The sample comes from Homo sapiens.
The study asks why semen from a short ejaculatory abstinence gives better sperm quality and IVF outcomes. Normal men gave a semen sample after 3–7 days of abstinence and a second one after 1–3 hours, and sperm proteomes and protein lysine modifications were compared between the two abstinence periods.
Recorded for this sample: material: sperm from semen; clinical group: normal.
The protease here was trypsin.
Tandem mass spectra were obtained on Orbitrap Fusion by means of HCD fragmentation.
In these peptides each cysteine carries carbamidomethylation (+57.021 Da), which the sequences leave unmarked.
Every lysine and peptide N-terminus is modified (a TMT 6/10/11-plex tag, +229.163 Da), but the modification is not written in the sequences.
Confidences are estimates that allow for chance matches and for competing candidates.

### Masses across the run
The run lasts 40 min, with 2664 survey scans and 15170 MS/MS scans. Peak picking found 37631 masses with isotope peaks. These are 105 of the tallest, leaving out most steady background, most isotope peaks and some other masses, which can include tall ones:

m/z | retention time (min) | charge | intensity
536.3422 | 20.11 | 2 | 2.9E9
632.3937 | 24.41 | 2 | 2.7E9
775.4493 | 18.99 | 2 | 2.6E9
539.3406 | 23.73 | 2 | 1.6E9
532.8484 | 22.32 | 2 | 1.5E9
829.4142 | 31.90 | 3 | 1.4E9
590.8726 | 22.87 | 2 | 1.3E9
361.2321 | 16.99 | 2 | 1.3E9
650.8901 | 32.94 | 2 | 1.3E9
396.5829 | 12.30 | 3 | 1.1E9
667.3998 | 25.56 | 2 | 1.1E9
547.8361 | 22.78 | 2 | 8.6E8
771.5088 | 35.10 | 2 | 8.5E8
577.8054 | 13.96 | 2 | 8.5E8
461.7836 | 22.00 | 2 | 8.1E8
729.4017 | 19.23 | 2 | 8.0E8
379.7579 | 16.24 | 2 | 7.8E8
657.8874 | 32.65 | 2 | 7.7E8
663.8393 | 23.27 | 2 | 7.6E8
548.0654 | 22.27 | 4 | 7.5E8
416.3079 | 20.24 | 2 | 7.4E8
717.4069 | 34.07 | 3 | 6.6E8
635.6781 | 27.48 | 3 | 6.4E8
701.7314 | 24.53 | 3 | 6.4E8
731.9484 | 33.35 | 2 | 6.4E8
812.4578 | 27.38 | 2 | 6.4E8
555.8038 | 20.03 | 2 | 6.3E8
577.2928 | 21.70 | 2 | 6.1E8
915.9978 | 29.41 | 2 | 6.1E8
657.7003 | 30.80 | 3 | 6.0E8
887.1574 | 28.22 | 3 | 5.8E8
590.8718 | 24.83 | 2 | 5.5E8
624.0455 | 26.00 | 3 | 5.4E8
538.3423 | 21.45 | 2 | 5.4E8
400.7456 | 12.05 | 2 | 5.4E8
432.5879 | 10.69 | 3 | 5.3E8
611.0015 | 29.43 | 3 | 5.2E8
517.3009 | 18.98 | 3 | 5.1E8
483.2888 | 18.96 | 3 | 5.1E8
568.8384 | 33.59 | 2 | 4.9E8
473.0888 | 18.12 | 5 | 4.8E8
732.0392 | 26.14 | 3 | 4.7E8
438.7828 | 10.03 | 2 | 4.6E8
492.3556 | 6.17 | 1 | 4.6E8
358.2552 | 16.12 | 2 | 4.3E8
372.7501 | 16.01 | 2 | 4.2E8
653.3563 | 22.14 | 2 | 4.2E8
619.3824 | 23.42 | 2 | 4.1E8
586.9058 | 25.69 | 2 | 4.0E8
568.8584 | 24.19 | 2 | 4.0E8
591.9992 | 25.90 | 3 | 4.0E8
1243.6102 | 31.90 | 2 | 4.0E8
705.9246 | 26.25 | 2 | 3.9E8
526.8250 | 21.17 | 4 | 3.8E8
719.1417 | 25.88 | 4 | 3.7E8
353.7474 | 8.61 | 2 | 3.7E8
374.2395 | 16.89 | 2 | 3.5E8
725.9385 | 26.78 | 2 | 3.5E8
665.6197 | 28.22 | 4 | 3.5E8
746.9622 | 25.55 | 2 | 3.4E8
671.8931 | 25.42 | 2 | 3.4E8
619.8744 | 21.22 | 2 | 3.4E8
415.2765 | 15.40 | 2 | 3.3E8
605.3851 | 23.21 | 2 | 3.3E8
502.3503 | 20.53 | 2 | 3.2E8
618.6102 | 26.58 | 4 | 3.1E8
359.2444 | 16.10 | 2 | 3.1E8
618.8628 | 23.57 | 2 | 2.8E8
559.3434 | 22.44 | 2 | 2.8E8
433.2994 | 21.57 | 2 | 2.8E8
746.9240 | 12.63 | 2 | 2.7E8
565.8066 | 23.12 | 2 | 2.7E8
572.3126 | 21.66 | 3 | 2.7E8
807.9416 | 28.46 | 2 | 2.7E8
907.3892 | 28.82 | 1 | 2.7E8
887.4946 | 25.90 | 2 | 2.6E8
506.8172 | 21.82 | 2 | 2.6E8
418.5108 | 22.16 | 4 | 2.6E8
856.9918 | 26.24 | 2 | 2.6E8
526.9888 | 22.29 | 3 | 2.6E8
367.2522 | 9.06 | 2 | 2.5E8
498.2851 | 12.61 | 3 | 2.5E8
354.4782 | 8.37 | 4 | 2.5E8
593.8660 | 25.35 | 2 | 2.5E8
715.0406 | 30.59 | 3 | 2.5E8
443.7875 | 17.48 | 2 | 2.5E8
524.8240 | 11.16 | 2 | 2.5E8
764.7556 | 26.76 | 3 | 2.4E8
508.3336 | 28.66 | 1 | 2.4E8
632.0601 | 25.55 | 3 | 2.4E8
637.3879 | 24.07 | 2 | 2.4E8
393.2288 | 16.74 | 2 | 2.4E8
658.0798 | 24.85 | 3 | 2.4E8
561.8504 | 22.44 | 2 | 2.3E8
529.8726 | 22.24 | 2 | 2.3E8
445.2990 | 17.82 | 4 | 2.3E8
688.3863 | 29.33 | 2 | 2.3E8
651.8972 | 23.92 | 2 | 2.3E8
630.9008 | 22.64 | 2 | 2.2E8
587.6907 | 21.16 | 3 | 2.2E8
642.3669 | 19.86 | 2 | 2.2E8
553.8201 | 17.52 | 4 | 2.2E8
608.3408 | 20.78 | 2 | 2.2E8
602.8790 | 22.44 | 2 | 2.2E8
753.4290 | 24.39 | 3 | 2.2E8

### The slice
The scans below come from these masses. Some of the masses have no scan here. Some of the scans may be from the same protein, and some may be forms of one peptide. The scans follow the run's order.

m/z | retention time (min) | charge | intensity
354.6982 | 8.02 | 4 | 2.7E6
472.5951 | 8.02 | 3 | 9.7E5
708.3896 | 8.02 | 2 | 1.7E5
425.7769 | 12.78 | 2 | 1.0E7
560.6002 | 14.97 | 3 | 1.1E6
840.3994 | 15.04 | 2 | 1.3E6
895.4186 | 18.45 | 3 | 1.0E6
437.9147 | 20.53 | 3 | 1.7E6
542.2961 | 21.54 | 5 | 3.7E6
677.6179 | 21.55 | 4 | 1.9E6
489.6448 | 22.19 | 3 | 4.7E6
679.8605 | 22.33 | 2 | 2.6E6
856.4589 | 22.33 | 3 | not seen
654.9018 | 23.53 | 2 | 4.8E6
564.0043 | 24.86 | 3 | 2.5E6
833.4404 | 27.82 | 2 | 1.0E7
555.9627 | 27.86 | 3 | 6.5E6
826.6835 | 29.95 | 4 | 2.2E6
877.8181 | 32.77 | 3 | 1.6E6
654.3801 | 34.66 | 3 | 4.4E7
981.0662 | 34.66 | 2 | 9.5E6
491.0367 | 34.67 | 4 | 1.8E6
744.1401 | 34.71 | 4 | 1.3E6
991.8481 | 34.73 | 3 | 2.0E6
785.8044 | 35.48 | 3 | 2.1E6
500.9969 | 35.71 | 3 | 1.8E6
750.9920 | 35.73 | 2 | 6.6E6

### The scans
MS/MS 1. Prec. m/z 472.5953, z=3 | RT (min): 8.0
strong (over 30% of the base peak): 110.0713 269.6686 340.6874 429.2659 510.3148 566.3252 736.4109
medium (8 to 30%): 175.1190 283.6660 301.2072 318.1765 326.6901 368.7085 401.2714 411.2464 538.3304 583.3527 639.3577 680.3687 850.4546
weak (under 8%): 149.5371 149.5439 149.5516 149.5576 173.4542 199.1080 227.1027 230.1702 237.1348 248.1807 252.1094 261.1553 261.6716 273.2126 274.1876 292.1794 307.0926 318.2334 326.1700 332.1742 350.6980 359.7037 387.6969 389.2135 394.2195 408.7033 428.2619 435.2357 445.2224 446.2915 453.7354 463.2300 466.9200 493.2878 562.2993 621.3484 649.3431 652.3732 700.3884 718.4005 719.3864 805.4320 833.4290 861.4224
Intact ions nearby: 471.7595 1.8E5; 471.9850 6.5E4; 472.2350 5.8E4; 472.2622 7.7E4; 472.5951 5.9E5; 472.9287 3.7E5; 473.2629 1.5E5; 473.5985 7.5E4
Peak annotations:
110.0713	imm H
175.1190	y1+
199.1080	int(PE-CO)
227.1027	int(PE)
230.1702	whole tag
237.1348	int(VH)
252.1094	int(HN)
273.2126	a1+
274.1876	y2+
283.6660	b3++
301.2072	b1+
326.1700	int(PEV)
332.1742	b4-NH3++
340.6874	b4++
359.7037	y6-H2O++
368.7085	y6++
389.2135	b5++
394.2195	y3-NH3+
401.2714	a2+
411.2464	y3+
429.2659	b2+
445.2224	b6-NH3++
453.7354	b6++
463.2300	int(PEVH)
466.9200	p-NH3+++
493.2878	y4-NH3+
510.3148	y4+
538.3304	a3+
562.2993	int(PEVHV)
566.3252	b3+
621.3484	y5-H2O+
639.3577	y5+
652.3732	a4+
680.3687	b4+
718.4005	y6-H2O+
719.3864	y6-NH3+
736.4109	y6+
833.4290	y7-NH3+
850.4546	y7+
Matches: {"AQHNPEVHVR": "99%"}
From: Spermatogenesis-associated protein 31D1 (SPATA31D1, Q6ZQQ2)

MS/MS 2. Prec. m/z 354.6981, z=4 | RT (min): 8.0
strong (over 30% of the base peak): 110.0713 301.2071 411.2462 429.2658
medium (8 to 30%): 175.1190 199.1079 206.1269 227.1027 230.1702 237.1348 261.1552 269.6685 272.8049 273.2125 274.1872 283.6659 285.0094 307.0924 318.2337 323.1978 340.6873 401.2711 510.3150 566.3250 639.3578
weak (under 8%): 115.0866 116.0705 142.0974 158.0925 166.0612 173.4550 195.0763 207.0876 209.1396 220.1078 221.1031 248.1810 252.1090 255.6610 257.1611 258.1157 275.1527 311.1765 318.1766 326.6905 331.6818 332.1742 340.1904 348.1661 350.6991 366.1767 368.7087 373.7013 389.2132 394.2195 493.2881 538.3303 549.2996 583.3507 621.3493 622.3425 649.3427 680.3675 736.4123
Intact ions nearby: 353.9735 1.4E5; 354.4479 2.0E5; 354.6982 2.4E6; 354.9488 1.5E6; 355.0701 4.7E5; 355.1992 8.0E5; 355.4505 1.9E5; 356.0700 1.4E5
Same neutral mass as scan 1, at another charge and at about the same time. Recurring here: that scan's b5++, y1+, y2+, y3+, y4+, y5+, y6+ and y6++.
Peak annotations:
110.0713	imm H
158.0925	y1-NH3+
175.1190	y1+
199.1079	int(PE-CO)
206.1269	y3++
209.1396	int(VH-CO)
227.1027	int(PE)
230.1702	whole tag
237.1348	int(VH)
252.1090	int(HN)
255.6610	y4++
257.1611	y2-NH3+
273.2125	a1+
274.1872	y2+
275.1527	b3-NH3++
283.6659	b3++
301.2071	b1+
311.1765	y5-H2O++
331.6818	b4-H2O++
332.1742	b4-NH3++
340.6873	b4++
348.1661	int(EVH-H2O)
366.1767	int(EVH)
368.7087	y6++
389.2132	b5++
394.2195	y3-NH3+
401.2711	a2+
411.2462	y3+
429.2658	b2+
493.2881	y4-NH3+
510.3150	y4+
538.3303	a3+
549.2996	b3-NH3+
566.3250	b3+
621.3493	y5-H2O+
639.3578	y5+
680.3675	b4+
736.4123	y6+
Matches: {"AQHNPEVHVR": "99%"}
From: Spermatogenesis-associated protein 31D1 (SPATA31D1, Q6ZQQ2)

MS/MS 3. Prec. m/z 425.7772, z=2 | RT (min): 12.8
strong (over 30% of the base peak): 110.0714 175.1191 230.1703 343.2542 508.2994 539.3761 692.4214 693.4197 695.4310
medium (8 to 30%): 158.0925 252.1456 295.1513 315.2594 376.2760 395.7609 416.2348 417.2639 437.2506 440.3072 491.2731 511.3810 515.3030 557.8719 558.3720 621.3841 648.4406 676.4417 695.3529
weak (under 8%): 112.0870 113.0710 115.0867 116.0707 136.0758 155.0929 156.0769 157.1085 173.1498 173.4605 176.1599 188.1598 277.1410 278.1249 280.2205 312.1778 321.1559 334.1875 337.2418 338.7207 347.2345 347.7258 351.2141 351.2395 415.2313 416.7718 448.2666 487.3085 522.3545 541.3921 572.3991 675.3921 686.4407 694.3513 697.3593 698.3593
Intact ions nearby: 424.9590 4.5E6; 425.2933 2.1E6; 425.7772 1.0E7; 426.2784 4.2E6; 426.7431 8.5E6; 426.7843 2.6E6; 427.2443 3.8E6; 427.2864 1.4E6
Peak annotations: none made
Matches: unassigned

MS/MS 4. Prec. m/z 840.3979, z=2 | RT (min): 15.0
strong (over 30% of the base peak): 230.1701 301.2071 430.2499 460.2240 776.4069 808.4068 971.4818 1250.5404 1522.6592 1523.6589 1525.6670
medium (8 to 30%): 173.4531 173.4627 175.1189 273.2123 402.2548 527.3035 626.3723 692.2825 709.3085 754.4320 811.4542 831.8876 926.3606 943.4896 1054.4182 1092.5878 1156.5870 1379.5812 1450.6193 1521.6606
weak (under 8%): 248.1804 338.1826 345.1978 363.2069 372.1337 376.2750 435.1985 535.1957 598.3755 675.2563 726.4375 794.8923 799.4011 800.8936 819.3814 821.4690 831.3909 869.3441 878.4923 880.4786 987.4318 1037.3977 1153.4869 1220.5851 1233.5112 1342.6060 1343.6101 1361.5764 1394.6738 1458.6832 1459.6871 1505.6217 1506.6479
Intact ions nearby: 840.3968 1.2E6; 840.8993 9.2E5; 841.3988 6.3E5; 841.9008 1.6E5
Peak annotations:
175.1189	y1+
230.1701	whole tag
273.2123	a1+
301.2071	b1+
338.1826	y2+
372.1337	int(PCN)
402.2548	a2+
430.2499	b2+
435.1985	y3-NH3+
527.3035	b3+
535.1957	int(PCNY)
598.3755	a4+
626.3723	b4+
692.2825	y5-NH3+
709.3085	y5+
726.4375	a5+
754.4320	b5+
811.4542	b6+
831.3909	p-H2O++
831.8876	p-NH3++
869.3441	y6+
926.3606	y7+
943.4896	a7+
971.4818	b7+
1037.3977	y8-NH3+
1054.4182	y8+
1153.4869	y9+
1233.5112	y10-NH3+
1250.5404	y10+
1342.6060	b10+
1343.6101	b10+ isotope
1361.5764	y11-H2O+
1379.5812	y11+
Matches: {"AEPVQGCPCNYR": "99%"}
From: Spermatogenesis-associated protein 31D1 (SPATA31D1, Q6ZQQ2)

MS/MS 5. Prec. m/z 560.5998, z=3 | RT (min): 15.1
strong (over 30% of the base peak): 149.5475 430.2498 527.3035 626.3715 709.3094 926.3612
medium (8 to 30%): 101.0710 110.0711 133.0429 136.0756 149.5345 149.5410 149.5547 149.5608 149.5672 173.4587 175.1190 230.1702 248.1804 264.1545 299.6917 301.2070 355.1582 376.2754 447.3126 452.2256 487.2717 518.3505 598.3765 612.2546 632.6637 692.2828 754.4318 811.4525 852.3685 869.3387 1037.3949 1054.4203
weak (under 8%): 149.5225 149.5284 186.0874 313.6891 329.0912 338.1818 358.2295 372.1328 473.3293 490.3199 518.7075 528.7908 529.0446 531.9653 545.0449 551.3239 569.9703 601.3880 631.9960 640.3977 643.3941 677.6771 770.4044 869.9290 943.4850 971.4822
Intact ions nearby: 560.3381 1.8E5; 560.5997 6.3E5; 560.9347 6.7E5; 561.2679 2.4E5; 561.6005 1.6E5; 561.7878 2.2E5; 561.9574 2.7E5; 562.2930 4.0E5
Same neutral mass as scan 4, in a different charge state and at about the same time. Shared peaks include scan 4's b6+, b7+, y1+, y2+, y5+, y6+, y7+ and y8+.
Peak annotations:
101.0710	imm Q
133.0429	imm C(cam)
136.0756	imm Y
175.1190	y1+
186.0874	int(QG)
230.1702	whole tag
301.2070	b1+
338.1818	y2+
355.1582	y5++
372.1328	int(PCN)
430.2498	b2+
452.2256	y3+
527.3035	b3+
598.3765	a4+
612.2546	y4+
626.3715	b4+
692.2828	y5-NH3+
709.3094	y5+
754.4318	b5+
811.4525	b6+
869.3387	y6+
926.3612	y7+
943.4850	a7+
971.4822	b7+
1037.3949	y8-NH3+
1054.4203	y8+
Matches: {"AEPVQGCPCNYR": "99%"}
From: Spermatogenesis-associated protein 31D1 (SPATA31D1, Q6ZQQ2)

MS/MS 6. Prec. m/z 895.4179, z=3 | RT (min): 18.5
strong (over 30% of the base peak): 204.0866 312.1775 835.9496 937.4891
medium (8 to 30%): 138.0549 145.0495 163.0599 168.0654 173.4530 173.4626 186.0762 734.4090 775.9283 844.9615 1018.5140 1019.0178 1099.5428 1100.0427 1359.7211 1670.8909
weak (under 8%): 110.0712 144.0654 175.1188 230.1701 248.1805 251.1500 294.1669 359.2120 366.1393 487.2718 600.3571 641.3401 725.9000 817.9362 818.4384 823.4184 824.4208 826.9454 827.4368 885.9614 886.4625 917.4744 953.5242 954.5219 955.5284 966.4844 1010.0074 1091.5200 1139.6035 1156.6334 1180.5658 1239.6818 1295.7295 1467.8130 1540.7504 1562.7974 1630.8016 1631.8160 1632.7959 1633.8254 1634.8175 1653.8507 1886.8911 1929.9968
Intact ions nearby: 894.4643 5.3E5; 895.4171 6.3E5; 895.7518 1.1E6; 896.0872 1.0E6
Peak annotations:
110.0712	imm H
138.0549	ox HexNAc fragment
144.0654	ox HexNAc fragment
168.0654	ox HexNAc-2H2O
175.1188	y1+
186.0762	ox HexNAc-H2O
204.0866	ox HexNAc
230.1701	whole tag
294.1669	y2-H2O+
312.1775	y2+
359.2120	b1+
366.1393	ox HexHexNAc
487.2718	b2+
600.3571	b3+
641.3401	y5+
734.4090	Y0++
835.9496	Y1++
937.4891	Y2++
1018.5140	Y3++
1019.0178	Y3++ isotope
1099.5428	Y4++
1100.0427	Y4++ isotope
1139.6035	b8-NH3+
1156.6334	b8+
1180.5658	Y5++
1467.8130	Y0+
1670.8909	Y1+
Matches: {"EQIN(HexNAc2Hex5)ITLDHR": "90%"}
From: Procollagen-lysine,2-oxoglutarate 5-dioxygenase 1 (PLOD1, Q02809)

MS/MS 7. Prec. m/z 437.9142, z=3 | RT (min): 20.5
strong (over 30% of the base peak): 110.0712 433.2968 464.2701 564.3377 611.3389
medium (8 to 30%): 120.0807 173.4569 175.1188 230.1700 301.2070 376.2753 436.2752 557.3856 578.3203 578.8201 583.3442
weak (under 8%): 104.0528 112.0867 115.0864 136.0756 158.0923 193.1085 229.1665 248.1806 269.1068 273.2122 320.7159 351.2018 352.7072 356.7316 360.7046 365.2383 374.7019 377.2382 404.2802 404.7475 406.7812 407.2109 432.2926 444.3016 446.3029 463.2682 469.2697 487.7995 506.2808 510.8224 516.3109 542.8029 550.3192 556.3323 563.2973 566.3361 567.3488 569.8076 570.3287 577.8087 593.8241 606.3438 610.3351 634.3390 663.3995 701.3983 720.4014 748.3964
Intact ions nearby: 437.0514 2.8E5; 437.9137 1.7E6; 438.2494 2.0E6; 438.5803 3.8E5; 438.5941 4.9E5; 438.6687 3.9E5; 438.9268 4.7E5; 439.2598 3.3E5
Peak annotations:
104.0528	imm M
110.0712	imm H
120.0807	imm F
136.0756	imm Y
230.1700	whole tag
269.1068	int(HM)
273.2122	a1+
301.2070	b1+
351.2018	y4++
374.7019	b4++
376.2753	y1+
433.2968	y2+
436.2752	a2+
464.2701	b2+
564.3377	y3+
583.3442	a3+
611.3389	b3+
701.3983	y4+
720.4014	a4+
748.3964	b4+
Matches: {"AYFHMGK": "99%"}
From: Tetratricopeptide repeat protein 12 (TTC12, Q9H892)

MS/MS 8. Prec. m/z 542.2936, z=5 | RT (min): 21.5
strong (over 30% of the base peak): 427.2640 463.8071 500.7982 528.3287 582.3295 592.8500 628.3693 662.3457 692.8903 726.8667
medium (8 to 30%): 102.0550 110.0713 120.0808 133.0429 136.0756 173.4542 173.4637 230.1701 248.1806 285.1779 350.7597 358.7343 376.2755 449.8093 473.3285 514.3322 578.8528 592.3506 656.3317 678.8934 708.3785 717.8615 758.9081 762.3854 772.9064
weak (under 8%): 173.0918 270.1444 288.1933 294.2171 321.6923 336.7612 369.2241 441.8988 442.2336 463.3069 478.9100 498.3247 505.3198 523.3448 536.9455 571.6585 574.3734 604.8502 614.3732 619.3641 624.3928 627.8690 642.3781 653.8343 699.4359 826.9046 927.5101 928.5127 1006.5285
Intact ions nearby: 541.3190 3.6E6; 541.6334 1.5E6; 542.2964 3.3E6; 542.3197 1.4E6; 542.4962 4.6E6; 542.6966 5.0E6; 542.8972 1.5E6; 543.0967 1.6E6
Peak annotations:
102.0550	imm E
110.0713	imm H
120.0808	imm F
133.0429	imm C(cam)
136.0756	imm Y
230.1701	whole tag
285.1779	y5+++
294.2171	b1++
350.7597	b2++
358.7343	y4++
376.2755	y1+
427.2640	y5++
441.8988	y8+++
442.2336	y8+++ isotope
463.8071	b4++
473.3285	y2+
500.7982	y6++
528.3287	b5++
582.3295	y7++
592.8500	b6++
619.3641	b7-H2O++
628.3693	b7++
653.8343	y8-NH3++
662.3457	y8++
692.8903	b8++
699.4359	y4-NH3+
717.8615	y9-H2O++
726.8667	y9++
762.3854	y10++
772.9064	b9++
826.9046	y11++
Matches: {"KLPEEEAECYFHSRPK": "90%"}
From: Pyridoxine-5'-phosphate oxidase (PNPO, Q9NVS9)

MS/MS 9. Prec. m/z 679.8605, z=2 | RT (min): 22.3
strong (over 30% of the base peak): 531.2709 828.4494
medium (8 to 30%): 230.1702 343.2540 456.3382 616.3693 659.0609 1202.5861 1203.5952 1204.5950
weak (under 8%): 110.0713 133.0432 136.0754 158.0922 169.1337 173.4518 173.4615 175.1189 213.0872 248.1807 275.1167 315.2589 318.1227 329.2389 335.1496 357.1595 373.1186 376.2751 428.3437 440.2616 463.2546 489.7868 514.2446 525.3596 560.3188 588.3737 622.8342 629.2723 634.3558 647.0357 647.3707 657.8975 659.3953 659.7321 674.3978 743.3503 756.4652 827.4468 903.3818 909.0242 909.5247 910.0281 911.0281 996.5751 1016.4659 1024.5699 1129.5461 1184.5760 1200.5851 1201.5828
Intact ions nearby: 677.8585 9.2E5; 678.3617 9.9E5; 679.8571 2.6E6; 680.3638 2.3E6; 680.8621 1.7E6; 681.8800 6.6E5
Peak annotations:
133.0432	imm C(cam)
158.0922	y1-NH3+
175.1189	y1+
213.0872	int(PD)
230.1702	whole tag
315.2589	a1+
318.1227	y2-NH3+
335.1496	y2+
343.2540	b1+
357.1595	int(PVC)
373.1186	int(CPD)
428.3437	a2+
456.3382	b2+
514.2446	y4-NH3+
531.2709	y4+
588.3737	a3+
616.3693	b3+
629.2723	y5-NH3+
743.3503	y6+
828.4494	b5+
903.3818	y7+
996.5751	a7+
1016.4659	y8+
1024.5699	b7+
Matches: {"LLCPDPVCR": "99%"}
From: Spermatogenesis-associated protein 31D1 (SPATA31D1, Q6ZQQ2) (or a close relative)

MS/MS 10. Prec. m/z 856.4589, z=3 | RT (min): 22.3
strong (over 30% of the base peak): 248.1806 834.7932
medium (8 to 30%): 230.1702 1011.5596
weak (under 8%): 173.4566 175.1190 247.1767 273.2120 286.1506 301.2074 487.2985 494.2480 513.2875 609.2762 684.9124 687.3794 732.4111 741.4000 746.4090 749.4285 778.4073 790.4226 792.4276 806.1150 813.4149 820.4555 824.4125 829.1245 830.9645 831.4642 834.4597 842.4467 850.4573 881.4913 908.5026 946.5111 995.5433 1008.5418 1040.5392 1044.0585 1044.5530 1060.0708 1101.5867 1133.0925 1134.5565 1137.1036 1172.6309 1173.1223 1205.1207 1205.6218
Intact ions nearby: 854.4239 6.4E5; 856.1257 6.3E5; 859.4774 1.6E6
Peak annotations:
175.1190	y1+
230.1702	whole tag
273.2120	a1+
286.1506	y2-NH3+
301.2074	b1+
487.2985	y4+
513.2875	b3-CH4SO+
684.9124	y10++
687.3794	y6+
741.4000	b5-CH4SO+
749.4285	y11++
778.4073	b9++
830.9645	y12++
831.4642	y12++ isotope
834.7932	p-CH4SO+++
842.4467	b6-CH4SO+
850.4573	p-NH3+++
881.4913	y13++
995.5433	y15++
1011.5596	y9+
1040.5392	b14++
1060.0708	y16++
1134.5565	b8-CH4SO+
Matches: {"AM(ox)EVETYEKPQVAEALQR with an M+1 precursor": "90%"}
From: Radial spoke head 14 homolog (RSPH14, Q9UHP6)

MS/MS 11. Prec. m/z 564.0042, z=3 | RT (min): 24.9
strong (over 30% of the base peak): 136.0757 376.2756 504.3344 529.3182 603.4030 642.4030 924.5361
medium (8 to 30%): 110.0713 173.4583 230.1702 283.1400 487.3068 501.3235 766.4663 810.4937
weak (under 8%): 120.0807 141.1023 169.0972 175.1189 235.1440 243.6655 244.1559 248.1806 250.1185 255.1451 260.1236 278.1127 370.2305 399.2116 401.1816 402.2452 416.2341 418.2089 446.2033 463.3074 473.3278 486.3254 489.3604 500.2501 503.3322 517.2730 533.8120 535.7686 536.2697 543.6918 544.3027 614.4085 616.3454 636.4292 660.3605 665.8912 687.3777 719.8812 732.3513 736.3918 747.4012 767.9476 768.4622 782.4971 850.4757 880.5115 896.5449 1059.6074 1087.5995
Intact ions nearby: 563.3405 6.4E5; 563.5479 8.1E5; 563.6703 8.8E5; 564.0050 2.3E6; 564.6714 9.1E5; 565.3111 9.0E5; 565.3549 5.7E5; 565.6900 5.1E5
Peak annotations:
136.0757	imm Y
141.1023	int(PA-CO)
169.0972	int(PA)
230.1702	whole tag
244.1559	y2-NH3++
250.1185	int(NY-CO)
278.1127	int(NY)
283.1400	int(PAN)
376.2756	y1+
416.2341	b2+
446.2033	int(PANY)
486.3254	y2-H2O+
487.3068	y2-NH3+
501.3235	a3+
504.3344	y2+
529.3182	b3+
603.4030	y3+
614.4085	a4+
642.4030	b4+
766.4663	y4+
782.4971	a6+
810.4937	b6+
880.5115	y5+
896.5449	a7+
924.5361	b7+
1059.6074	a8+
1087.5995	b8+
Matches: {"EGIIPANYVQK": "99%"}
From: Tyrosine-protein kinase CSK (CSK, P41240)

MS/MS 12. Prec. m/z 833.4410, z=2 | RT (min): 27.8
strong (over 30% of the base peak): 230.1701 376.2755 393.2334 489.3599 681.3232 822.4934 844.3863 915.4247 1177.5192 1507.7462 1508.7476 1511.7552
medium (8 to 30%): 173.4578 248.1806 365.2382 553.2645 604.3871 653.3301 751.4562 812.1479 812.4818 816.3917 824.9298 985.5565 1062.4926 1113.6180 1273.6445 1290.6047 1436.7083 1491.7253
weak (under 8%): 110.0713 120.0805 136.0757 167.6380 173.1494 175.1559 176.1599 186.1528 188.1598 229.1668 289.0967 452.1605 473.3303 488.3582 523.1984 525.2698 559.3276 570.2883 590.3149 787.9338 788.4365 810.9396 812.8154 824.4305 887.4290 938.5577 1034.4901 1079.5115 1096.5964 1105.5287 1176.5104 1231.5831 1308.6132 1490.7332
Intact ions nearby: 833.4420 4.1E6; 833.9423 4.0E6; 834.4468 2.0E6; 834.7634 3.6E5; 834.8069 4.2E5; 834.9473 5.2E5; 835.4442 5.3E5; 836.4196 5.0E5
Peak annotations:
120.0805	imm F
136.0757	imm Y
230.1701	whole tag
289.0967	int(CQ)
365.2382	a1+
376.2755	y1+
393.2334	b1+
452.1605	int(CQY)
489.3599	y2+
523.1984	int(CQYA)
525.2698	a2+
553.2645	b2+
604.3871	y3+
653.3301	a3+
681.3232	b3+
751.4562	y4+
816.3917	a4+
822.4934	y5+
824.4305	p-H2O++
824.9298	p-NH3++
844.3863	b4+
887.4290	a5+
915.4247	b5+
985.5565	y6+
1062.4926	b6+
1096.5964	y7-NH3+
1113.6180	y7+
1177.5192	b7+
1273.6445	y8+
1290.6047	b8+
Matches: {"YCQYAFDLK": "99%"}
From: Mothers against decapentaplegic homolog 4 (SMAD4, Q13485)

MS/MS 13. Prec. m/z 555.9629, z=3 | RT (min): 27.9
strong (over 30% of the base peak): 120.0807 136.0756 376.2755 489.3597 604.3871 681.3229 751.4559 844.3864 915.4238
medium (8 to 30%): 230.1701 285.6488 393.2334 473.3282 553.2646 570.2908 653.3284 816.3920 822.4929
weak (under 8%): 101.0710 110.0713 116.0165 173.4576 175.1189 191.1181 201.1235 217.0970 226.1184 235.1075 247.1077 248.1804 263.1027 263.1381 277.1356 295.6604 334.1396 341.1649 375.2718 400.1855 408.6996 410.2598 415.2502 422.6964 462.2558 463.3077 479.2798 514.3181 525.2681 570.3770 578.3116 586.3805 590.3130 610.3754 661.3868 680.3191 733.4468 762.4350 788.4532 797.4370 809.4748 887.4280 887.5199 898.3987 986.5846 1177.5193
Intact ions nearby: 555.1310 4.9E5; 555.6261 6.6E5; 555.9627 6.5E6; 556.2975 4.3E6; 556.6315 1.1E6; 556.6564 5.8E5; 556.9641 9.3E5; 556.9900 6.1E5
The same neutral mass as scan 12, at another charge and at about the same time. The peaks in common include that scan's b4+, b5+, b7+, y1+, y2+, y3+, y4+ and y5+.
Peak annotations:
101.0710	imm Q
120.0807	imm F
136.0756	imm Y
230.1701	whole tag
235.1075	int(YA)
263.1027	int(FD)
334.1396	int(AFD)
376.2755	y1+
393.2334	b1+
489.3597	y2+
525.2681	a2+
553.2646	b2+
586.3805	y3-H2O+
604.3871	y3+
653.3284	a3+
681.3229	b3+
733.4468	y4-H2O+
751.4559	y4+
816.3920	a4+
822.4929	y5+
844.3864	b4+
887.4280	a5+
898.3987	b5-NH3+
915.4238	b5+
1177.5193	b7+
Matches: {"YCQYAFDLK": "99%"}
From: Mothers against decapentaplegic homolog 4 (SMAD4, Q13485)

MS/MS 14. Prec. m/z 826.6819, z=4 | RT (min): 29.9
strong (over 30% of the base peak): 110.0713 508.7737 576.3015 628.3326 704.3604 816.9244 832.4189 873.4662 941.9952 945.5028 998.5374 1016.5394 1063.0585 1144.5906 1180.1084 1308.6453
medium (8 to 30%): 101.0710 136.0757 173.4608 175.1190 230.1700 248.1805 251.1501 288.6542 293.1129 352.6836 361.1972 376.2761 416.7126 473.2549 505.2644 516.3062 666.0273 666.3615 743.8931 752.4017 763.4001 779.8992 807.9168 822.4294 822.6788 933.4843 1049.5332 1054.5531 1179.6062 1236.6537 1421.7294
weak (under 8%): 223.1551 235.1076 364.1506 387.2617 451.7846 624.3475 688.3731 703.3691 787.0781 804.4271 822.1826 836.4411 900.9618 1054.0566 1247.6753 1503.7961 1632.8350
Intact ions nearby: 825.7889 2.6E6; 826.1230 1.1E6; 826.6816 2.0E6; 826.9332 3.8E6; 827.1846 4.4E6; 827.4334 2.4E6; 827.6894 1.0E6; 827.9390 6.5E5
Peak annotations:
101.0710	imm Q
110.0713	imm H
136.0757	imm Y
175.1190	y1+
223.1551	int(IH-CO)
230.1700	whole tag
235.1076	int(AY)
251.1501	int(IH)
293.1129	int(YE)
364.1506	int(AYE)
387.2617	y4++
451.7846	y5++
505.2644	b3+
516.3062	y6++
576.3015	b4+
624.3475	y8++
628.3326	y13+++
666.0273	y14+++
666.3615	y14+++ isotope
688.3731	y9++
704.3604	b5+
743.8931	y10-NH3++
752.4017	y10++
763.4001	y16+++
779.8992	b12++
787.0781	y17+++
804.4271	a6+
807.9168	y11-H2O++
816.9244	y11++
822.1826	p-H2O++++
822.4294	p-NH3++++
822.6788	p-NH3++++ isotope
832.4189	b6+
836.4411	b13++
873.4662	y12++
900.9618	b14++
933.4843	y13-NH3++
941.9952	y13++
945.5028	b7+
998.5374	y14++
1016.5394	b8+
1054.0566	y15-H2O++
1054.5531	y15-NH3++
1063.0585	y15++
1144.5906	y16++
1179.6062	b9+
1180.1084	y17++
1236.6537	y18++
1247.6753	y8+
1308.6453	b10+
1421.7294	b11+
1503.7961	y10+
1632.8350	y11+
Matches: {"SGMAQQIAYEIHLEQQSEEELQKR": "99%"}
From: Ral GTPase-activating protein subunit beta (RALGAPB, Q86X10)

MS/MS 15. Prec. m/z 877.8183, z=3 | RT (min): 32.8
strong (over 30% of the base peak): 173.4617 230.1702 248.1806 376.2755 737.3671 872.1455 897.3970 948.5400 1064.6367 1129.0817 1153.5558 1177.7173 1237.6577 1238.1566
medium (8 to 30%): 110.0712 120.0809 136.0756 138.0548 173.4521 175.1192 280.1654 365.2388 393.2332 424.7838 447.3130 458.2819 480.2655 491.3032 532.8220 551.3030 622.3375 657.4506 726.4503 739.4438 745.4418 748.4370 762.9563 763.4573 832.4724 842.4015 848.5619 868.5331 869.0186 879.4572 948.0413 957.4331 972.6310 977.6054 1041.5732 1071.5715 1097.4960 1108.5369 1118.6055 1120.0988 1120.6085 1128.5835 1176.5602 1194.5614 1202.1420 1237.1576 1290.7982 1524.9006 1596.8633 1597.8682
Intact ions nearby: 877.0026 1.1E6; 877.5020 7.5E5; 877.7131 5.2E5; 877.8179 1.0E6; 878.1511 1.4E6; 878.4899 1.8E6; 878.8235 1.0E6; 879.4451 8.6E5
Peak annotations:
120.0809	imm F
136.0756	imm Y
230.1702	whole tag
365.2388	a1+
376.2755	y1+
393.2332	b1+
424.7838	y3++
480.2655	b2+
491.3032	y2+
532.8220	y5++
551.3030	b3+
622.3375	b4+
737.3671	b5+
762.9563	y9++
763.4573	y9++ isotope
848.5619	y3+
872.1455	p-NH3+++
897.3970	b6+
948.0413	y12++
977.6054	y4+
1064.6367	y5+
1120.0988	y16++
1120.6085	y16++ isotope
1128.5835	b16++
1129.0817	b16++ isotope
1176.5602	b9-H2O+
1177.7173	y6+
1194.5614	b9+
1290.7982	y7+
1524.9006	y9+
Matches: {"YSAADCPLSFLISEKDK": "99%"}
From: Transcription regulator protein BACH1 (BACH1, O14867)

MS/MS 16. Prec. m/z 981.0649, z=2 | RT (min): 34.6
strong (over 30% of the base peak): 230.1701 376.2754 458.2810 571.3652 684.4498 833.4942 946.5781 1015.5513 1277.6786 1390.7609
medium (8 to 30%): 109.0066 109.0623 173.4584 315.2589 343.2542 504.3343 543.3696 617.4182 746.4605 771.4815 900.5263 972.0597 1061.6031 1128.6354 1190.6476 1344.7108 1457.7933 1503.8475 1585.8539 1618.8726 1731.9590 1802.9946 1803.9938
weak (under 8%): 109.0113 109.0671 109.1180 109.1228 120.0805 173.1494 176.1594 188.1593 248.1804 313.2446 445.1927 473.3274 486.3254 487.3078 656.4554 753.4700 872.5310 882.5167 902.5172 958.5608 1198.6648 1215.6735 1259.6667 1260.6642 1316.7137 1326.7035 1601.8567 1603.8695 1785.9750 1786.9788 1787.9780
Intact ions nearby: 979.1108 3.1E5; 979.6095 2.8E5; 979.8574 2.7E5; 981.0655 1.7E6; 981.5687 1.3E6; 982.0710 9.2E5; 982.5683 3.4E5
Peak annotations:
230.1701	whole tag
315.2589	a1+
343.2542	b1+
376.2754	y1+
445.1927	int(ISED)
458.2810	b2+
486.3254	y2-H2O+
487.3078	y2-NH3+
504.3343	y2+
543.3696	a3+
571.3652	b3+
617.4182	y3+
656.4554	a4+
684.4498	b4+
746.4605	y4+
753.4700	b5-H2O+
771.4815	b5+
833.4942	y5+
872.5310	a6+
882.5167	b6-H2O+
900.5263	b6+
946.5781	y6+
972.0597	p-H2O++
1015.5513	b7+
1061.6031	y7+
1128.6354	b8+
1190.6476	y8+
1215.6735	b9+
1259.6667	y9-H2O+
1277.6786	y9+
1316.7137	a10+
1326.7035	b10-H2O+
1344.7108	b10+
1390.7609	y10+
1457.7933	b11+
1503.8475	y11+
1585.8539	b12+
1601.8567	y12-NH3+
1618.8726	y12+
Matches: {"LDIISEDISELQK": "99%"}
From: Nucleoporin p54 (NUP54, Q7Z3B4)

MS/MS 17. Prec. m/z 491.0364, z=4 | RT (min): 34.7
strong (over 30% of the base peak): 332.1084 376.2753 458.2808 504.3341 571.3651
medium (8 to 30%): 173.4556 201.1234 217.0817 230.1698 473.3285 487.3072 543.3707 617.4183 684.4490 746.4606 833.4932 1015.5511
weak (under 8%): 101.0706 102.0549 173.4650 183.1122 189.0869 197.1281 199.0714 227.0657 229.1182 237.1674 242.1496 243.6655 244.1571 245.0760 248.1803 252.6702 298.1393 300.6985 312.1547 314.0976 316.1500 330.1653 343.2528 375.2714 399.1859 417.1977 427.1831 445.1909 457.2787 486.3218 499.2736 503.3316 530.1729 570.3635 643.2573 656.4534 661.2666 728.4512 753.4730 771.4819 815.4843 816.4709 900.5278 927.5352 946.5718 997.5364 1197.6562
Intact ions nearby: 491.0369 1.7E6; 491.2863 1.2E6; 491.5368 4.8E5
The same neutral mass as scan 16, in a different charge state and at about the same time. Recurring here: that scan's b6+, b7+, y1+, y2+, y3+, y4+, y5+ and y6+.
Peak annotations:
101.0706	imm Q
102.0549	imm E
183.1122	int(IS-H2O)
189.0869	int(SE-CO)
199.0714	int(SE-H2O)
201.1234	int(IS)
217.0817	int(SE)
227.0657	int(ED-H2O)
229.1182	int(DI)
230.1698	whole tag
242.1496	int(LQ)
244.1571	y2-NH3++
245.0760	int(ED)
252.6702	y2++
298.1393	int(DIS-H2O)
300.6985	y3-NH3++
312.1547	int(ISE-H2O)
314.0976	int(SED-H2O)
316.1500	int(DIS)
330.1653	int(ISE)
332.1084	int(SED)
343.2528	b1+
376.2753	y1+
445.1909	int(ISED)
458.2808	b2+
486.3218	y2-H2O+
487.3072	y2-NH3+
504.3341	y2+
543.3707	a3+
571.3651	b3+
617.4183	y3+
656.4534	a4+
684.4490	b4+
728.4512	y4-H2O+
746.4606	y4+
753.4730	b5-H2O+
771.4819	b5+
815.4843	y5-H2O+
816.4709	y5-NH3+
833.4932	y5+
900.5278	b6+
946.5718	y6+
997.5364	b7-H2O+
1015.5511	b7+
1197.6562	b9-H2O+
Matches: {"LDIISEDISELQK": "99%"}
From: Nucleoporin p54 (NUP54, Q7Z3B4)

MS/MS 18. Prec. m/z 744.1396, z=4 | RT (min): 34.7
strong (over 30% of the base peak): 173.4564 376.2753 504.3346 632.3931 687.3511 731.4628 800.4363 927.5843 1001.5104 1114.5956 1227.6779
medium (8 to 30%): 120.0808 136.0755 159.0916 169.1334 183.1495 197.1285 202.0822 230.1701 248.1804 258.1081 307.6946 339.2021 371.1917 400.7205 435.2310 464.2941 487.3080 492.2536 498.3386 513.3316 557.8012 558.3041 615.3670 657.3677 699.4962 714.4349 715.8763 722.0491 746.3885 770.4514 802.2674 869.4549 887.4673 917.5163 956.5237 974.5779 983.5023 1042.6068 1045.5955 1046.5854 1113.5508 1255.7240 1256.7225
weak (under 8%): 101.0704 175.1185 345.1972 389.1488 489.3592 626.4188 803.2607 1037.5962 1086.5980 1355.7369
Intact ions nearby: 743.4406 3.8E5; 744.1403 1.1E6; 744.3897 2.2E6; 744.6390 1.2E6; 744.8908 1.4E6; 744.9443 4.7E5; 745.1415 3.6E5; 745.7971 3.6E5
Peak annotations:
101.0704	imm Q
169.1334	int(PV-CO)
197.1285	int(PV)
202.0822	int(SN)
230.1701	whole tag
258.1081	int(QE)
371.1917	int(IQE)
376.2753	y1+
389.1488	int(QEM)
464.2941	y6++
487.3080	y2-NH3+
504.3346	y2+
558.3041	b3+
615.3670	y3-NH3+
632.3931	y3+
687.3511	b4+
714.4349	y4-NH3+
731.4628	y4+
800.4363	b5+
869.4549	b6-H2O+
887.4673	b6+
927.5843	y6+
983.5023	b7-H2O+
1001.5104	b7+
1042.6068	y7+
1086.5980	a8+
1114.5956	b8+
1227.6779	b9+
1355.7369	b10+
Matches: {"NVDEISNLIQEMNSDDPVVQQK": "99%"}
From: Tetratricopeptide repeat protein 12 (TTC12, Q9H892)

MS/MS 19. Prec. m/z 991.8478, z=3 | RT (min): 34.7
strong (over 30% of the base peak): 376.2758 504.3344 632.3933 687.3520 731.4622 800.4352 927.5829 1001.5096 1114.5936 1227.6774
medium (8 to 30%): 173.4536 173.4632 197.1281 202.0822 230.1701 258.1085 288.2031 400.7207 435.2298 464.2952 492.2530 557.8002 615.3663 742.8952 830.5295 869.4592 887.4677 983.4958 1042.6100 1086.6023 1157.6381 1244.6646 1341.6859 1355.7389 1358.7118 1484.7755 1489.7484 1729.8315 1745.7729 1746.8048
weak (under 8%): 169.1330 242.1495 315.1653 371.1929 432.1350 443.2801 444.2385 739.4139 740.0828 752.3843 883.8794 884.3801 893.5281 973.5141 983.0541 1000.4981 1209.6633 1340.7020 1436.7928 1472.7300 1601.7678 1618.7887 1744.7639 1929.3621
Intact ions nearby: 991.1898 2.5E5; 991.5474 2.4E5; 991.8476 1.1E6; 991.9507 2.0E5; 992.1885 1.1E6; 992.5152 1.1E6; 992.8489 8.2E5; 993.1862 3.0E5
The same neutral mass as scan 18, at another charge and at about the same time. Shared peaks include that scan's b10+, y1+, y2+, y3+, y4+, y6+, y6++ and y7+.
Peak annotations:
169.1330	int(PV-CO)
197.1281	int(PV)
202.0822	int(SN)
230.1701	whole tag
242.1495	int(IQ)
258.1085	int(QE)
315.1653	int(ISN)
371.1929	int(IQE)
376.2758	y1+
432.1350	int(NSDD)
443.2801	b2+
464.2952	y6++
504.3344	y2+
615.3663	y3-NH3+
632.3933	y3+
687.3520	b4+
731.4622	y4+
800.4352	b5+
830.5295	y5+
869.4592	b6-H2O+
887.4677	b6+
927.5829	y6+
973.5141	a7+
983.4958	b7-H2O+
1001.5096	b7+
1042.6100	y7+
1086.6023	a8+
1114.5936	b8+
1157.6381	y8+
1209.6633	b9-H2O+
1227.6774	b9+
1244.6646	y9+
1340.7020	y10-H2O+
1341.6859	y10-NH3+
1355.7389	b10+
1358.7118	y10+
1472.7300	y11-NH3+
1484.7755	b11+
1489.7484	y11+
1601.7678	y12-NH3+
1618.7887	y12+
Matches: {"NVDEISNLIQEMNSDDPVVQQK": "99%"}
From: Tetratricopeptide repeat protein 12 (TTC12, Q9H892)

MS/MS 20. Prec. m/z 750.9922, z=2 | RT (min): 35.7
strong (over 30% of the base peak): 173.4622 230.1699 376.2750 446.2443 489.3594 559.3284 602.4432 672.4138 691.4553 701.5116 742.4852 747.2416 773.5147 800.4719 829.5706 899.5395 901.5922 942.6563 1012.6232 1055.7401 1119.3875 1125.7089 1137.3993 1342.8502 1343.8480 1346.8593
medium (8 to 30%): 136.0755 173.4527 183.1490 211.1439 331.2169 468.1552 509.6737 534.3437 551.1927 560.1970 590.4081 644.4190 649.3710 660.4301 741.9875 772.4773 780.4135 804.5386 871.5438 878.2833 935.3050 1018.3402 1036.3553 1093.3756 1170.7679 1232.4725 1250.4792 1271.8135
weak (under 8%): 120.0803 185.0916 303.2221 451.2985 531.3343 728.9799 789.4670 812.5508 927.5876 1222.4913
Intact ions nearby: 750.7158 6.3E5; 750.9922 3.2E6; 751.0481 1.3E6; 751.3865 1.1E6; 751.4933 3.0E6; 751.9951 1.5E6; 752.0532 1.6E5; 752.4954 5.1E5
Peak annotations:
230.1699	whole tag
303.2221	a1+
331.2169	b1+
376.2750	y1+
446.2443	b2+
489.3594	y2+
531.3343	a3+
559.3284	b3+
602.4432	y3+
644.4190	a4+
672.4138	b4+
701.5116	y4+
741.9875	p-H2O++
742.4852	p-NH3++
772.4773	a5+
800.4719	b5+
812.5508	y5-NH3+
829.5706	y5+
871.5438	a6+
899.5395	b6+
942.6563	y6+
1012.6232	b7+
1055.7401	y7+
1125.7089	b8+
1170.7679	y8+
Matches: {"TDLLQVLLK": "99%"}
From: Tetratricopeptide repeat protein 12 (TTC12, Q9H892)

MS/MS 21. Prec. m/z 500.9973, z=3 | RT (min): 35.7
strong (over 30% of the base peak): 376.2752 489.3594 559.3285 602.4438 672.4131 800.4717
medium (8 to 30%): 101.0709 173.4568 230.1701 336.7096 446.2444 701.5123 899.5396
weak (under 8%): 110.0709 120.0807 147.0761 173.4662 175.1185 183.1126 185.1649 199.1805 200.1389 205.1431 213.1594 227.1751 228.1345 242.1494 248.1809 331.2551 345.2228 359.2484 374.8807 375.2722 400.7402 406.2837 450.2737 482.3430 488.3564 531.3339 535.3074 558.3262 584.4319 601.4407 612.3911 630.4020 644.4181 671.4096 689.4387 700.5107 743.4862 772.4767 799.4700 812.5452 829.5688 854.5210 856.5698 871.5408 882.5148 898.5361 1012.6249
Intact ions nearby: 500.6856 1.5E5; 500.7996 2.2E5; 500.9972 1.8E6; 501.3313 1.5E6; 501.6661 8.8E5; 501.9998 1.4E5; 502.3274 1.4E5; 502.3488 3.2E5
Same neutral mass as scan 20, at another charge and at about the same time. The peaks in common include that scan's b5+, b6+, b7+, y1+, y2+, y3+, y4+ and y5+.
Peak annotations:
101.0709	imm Q
185.1649	int(VL-CO)
199.1805	int(LL-CO)
200.1389	int(QV-CO)
213.1594	int(VL)
227.1751	int(LL)
228.1345	int(QV)
230.1701	whole tag
242.1494	int(LQ)
359.2484	y1-NH3+
376.2752	y1+
446.2444	b2+
489.3594	y2+
531.3339	a3+
559.3285	b3+
584.4319	y3-H2O+
602.4438	y3+
644.4181	a4+
672.4131	b4+
701.5123	y4+
772.4767	a5+
800.4717	b5+
812.5452	y5-NH3+
829.5688	y5+
871.5408	a6+
882.5148	b6-NH3+
899.5396	b6+
1012.6249	b7+
Matches: {"TDLLQVLLK": "99%"}
From: Tetratricopeptide repeat protein 12 (TTC12, Q9H892)

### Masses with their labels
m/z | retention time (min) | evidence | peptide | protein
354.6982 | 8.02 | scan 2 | AQHNPEVHVR | SPATA31D1
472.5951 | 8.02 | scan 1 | AQHNPEVHVR | SPATA31D1
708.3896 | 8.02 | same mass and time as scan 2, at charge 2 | AQHNPEVHVR | SPATA31D1
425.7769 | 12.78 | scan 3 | unknown | -
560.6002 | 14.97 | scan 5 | AEPVQGCPCNYR | SPATA31D1
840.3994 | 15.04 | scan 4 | AEPVQGCPCNYR | SPATA31D1
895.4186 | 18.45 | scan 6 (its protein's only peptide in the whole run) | EQIN(HexNAc2Hex5)ITLDHR | PLOD1 (rests on one peptide)
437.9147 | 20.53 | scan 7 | AYFHMGK | TTC12
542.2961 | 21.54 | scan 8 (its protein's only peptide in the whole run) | KLPEEEAECYFHSRPK | PNPO (rests on one peptide)
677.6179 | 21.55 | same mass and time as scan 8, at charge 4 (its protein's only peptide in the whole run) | KLPEEEAECYFHSRPK | PNPO (rests on one peptide)
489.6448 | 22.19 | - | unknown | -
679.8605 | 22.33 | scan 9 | LLCPDPVCR | SPATA31D1 (or a close relative)
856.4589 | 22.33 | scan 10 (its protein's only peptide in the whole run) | AM(ox)EVETYEKPQVAEALQR with an M+1 precursor | RSPH14 (rests on one peptide)
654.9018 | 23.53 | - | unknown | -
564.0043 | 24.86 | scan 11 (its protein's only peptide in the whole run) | EGIIPANYVQK | CSK (rests on one peptide)
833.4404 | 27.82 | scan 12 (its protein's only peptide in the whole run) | YCQYAFDLK | SMAD4 (rests on one peptide)
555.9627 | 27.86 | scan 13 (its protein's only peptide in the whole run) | YCQYAFDLK | SMAD4 (rests on one peptide)
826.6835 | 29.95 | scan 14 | SGMAQQIAYEIHLEQQSEEELQKR | RALGAPB
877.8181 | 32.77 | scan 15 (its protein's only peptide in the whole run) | YSAADCPLSFLISEKDK | BACH1 (rests on one peptide)
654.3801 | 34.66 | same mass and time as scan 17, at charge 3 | LDIISEDISELQK | NUP54
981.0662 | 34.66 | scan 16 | LDIISEDISELQK | NUP54
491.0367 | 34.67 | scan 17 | LDIISEDISELQK | NUP54
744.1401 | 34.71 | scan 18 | NVDEISNLIQEMNSDDPVVQQK | TTC12
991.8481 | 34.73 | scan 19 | NVDEISNLIQEMNSDDPVVQQK | TTC12
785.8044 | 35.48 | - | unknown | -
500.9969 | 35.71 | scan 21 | TDLLQVLLK | TTC12
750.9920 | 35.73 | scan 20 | TDLLQVLLK | TTC12

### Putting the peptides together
- Scans 1, 2, 4, 5 and 9: 3 peptides of Spermatogenesis-associated protein 31D1 (SPATA31D1, Q6ZQQ2). These scans cover residues 123-131 and 1441-1462 of its 1576 residues. 1 of the peptides could also come from a close relative.
- Scans 7, 18, 19, 20 and 21: 3 peptides of Tetratricopeptide repeat protein 12 (TTC12, Q9H892). These scans cover residues 15-36, 176-182 and 645-653 of its 705 residues.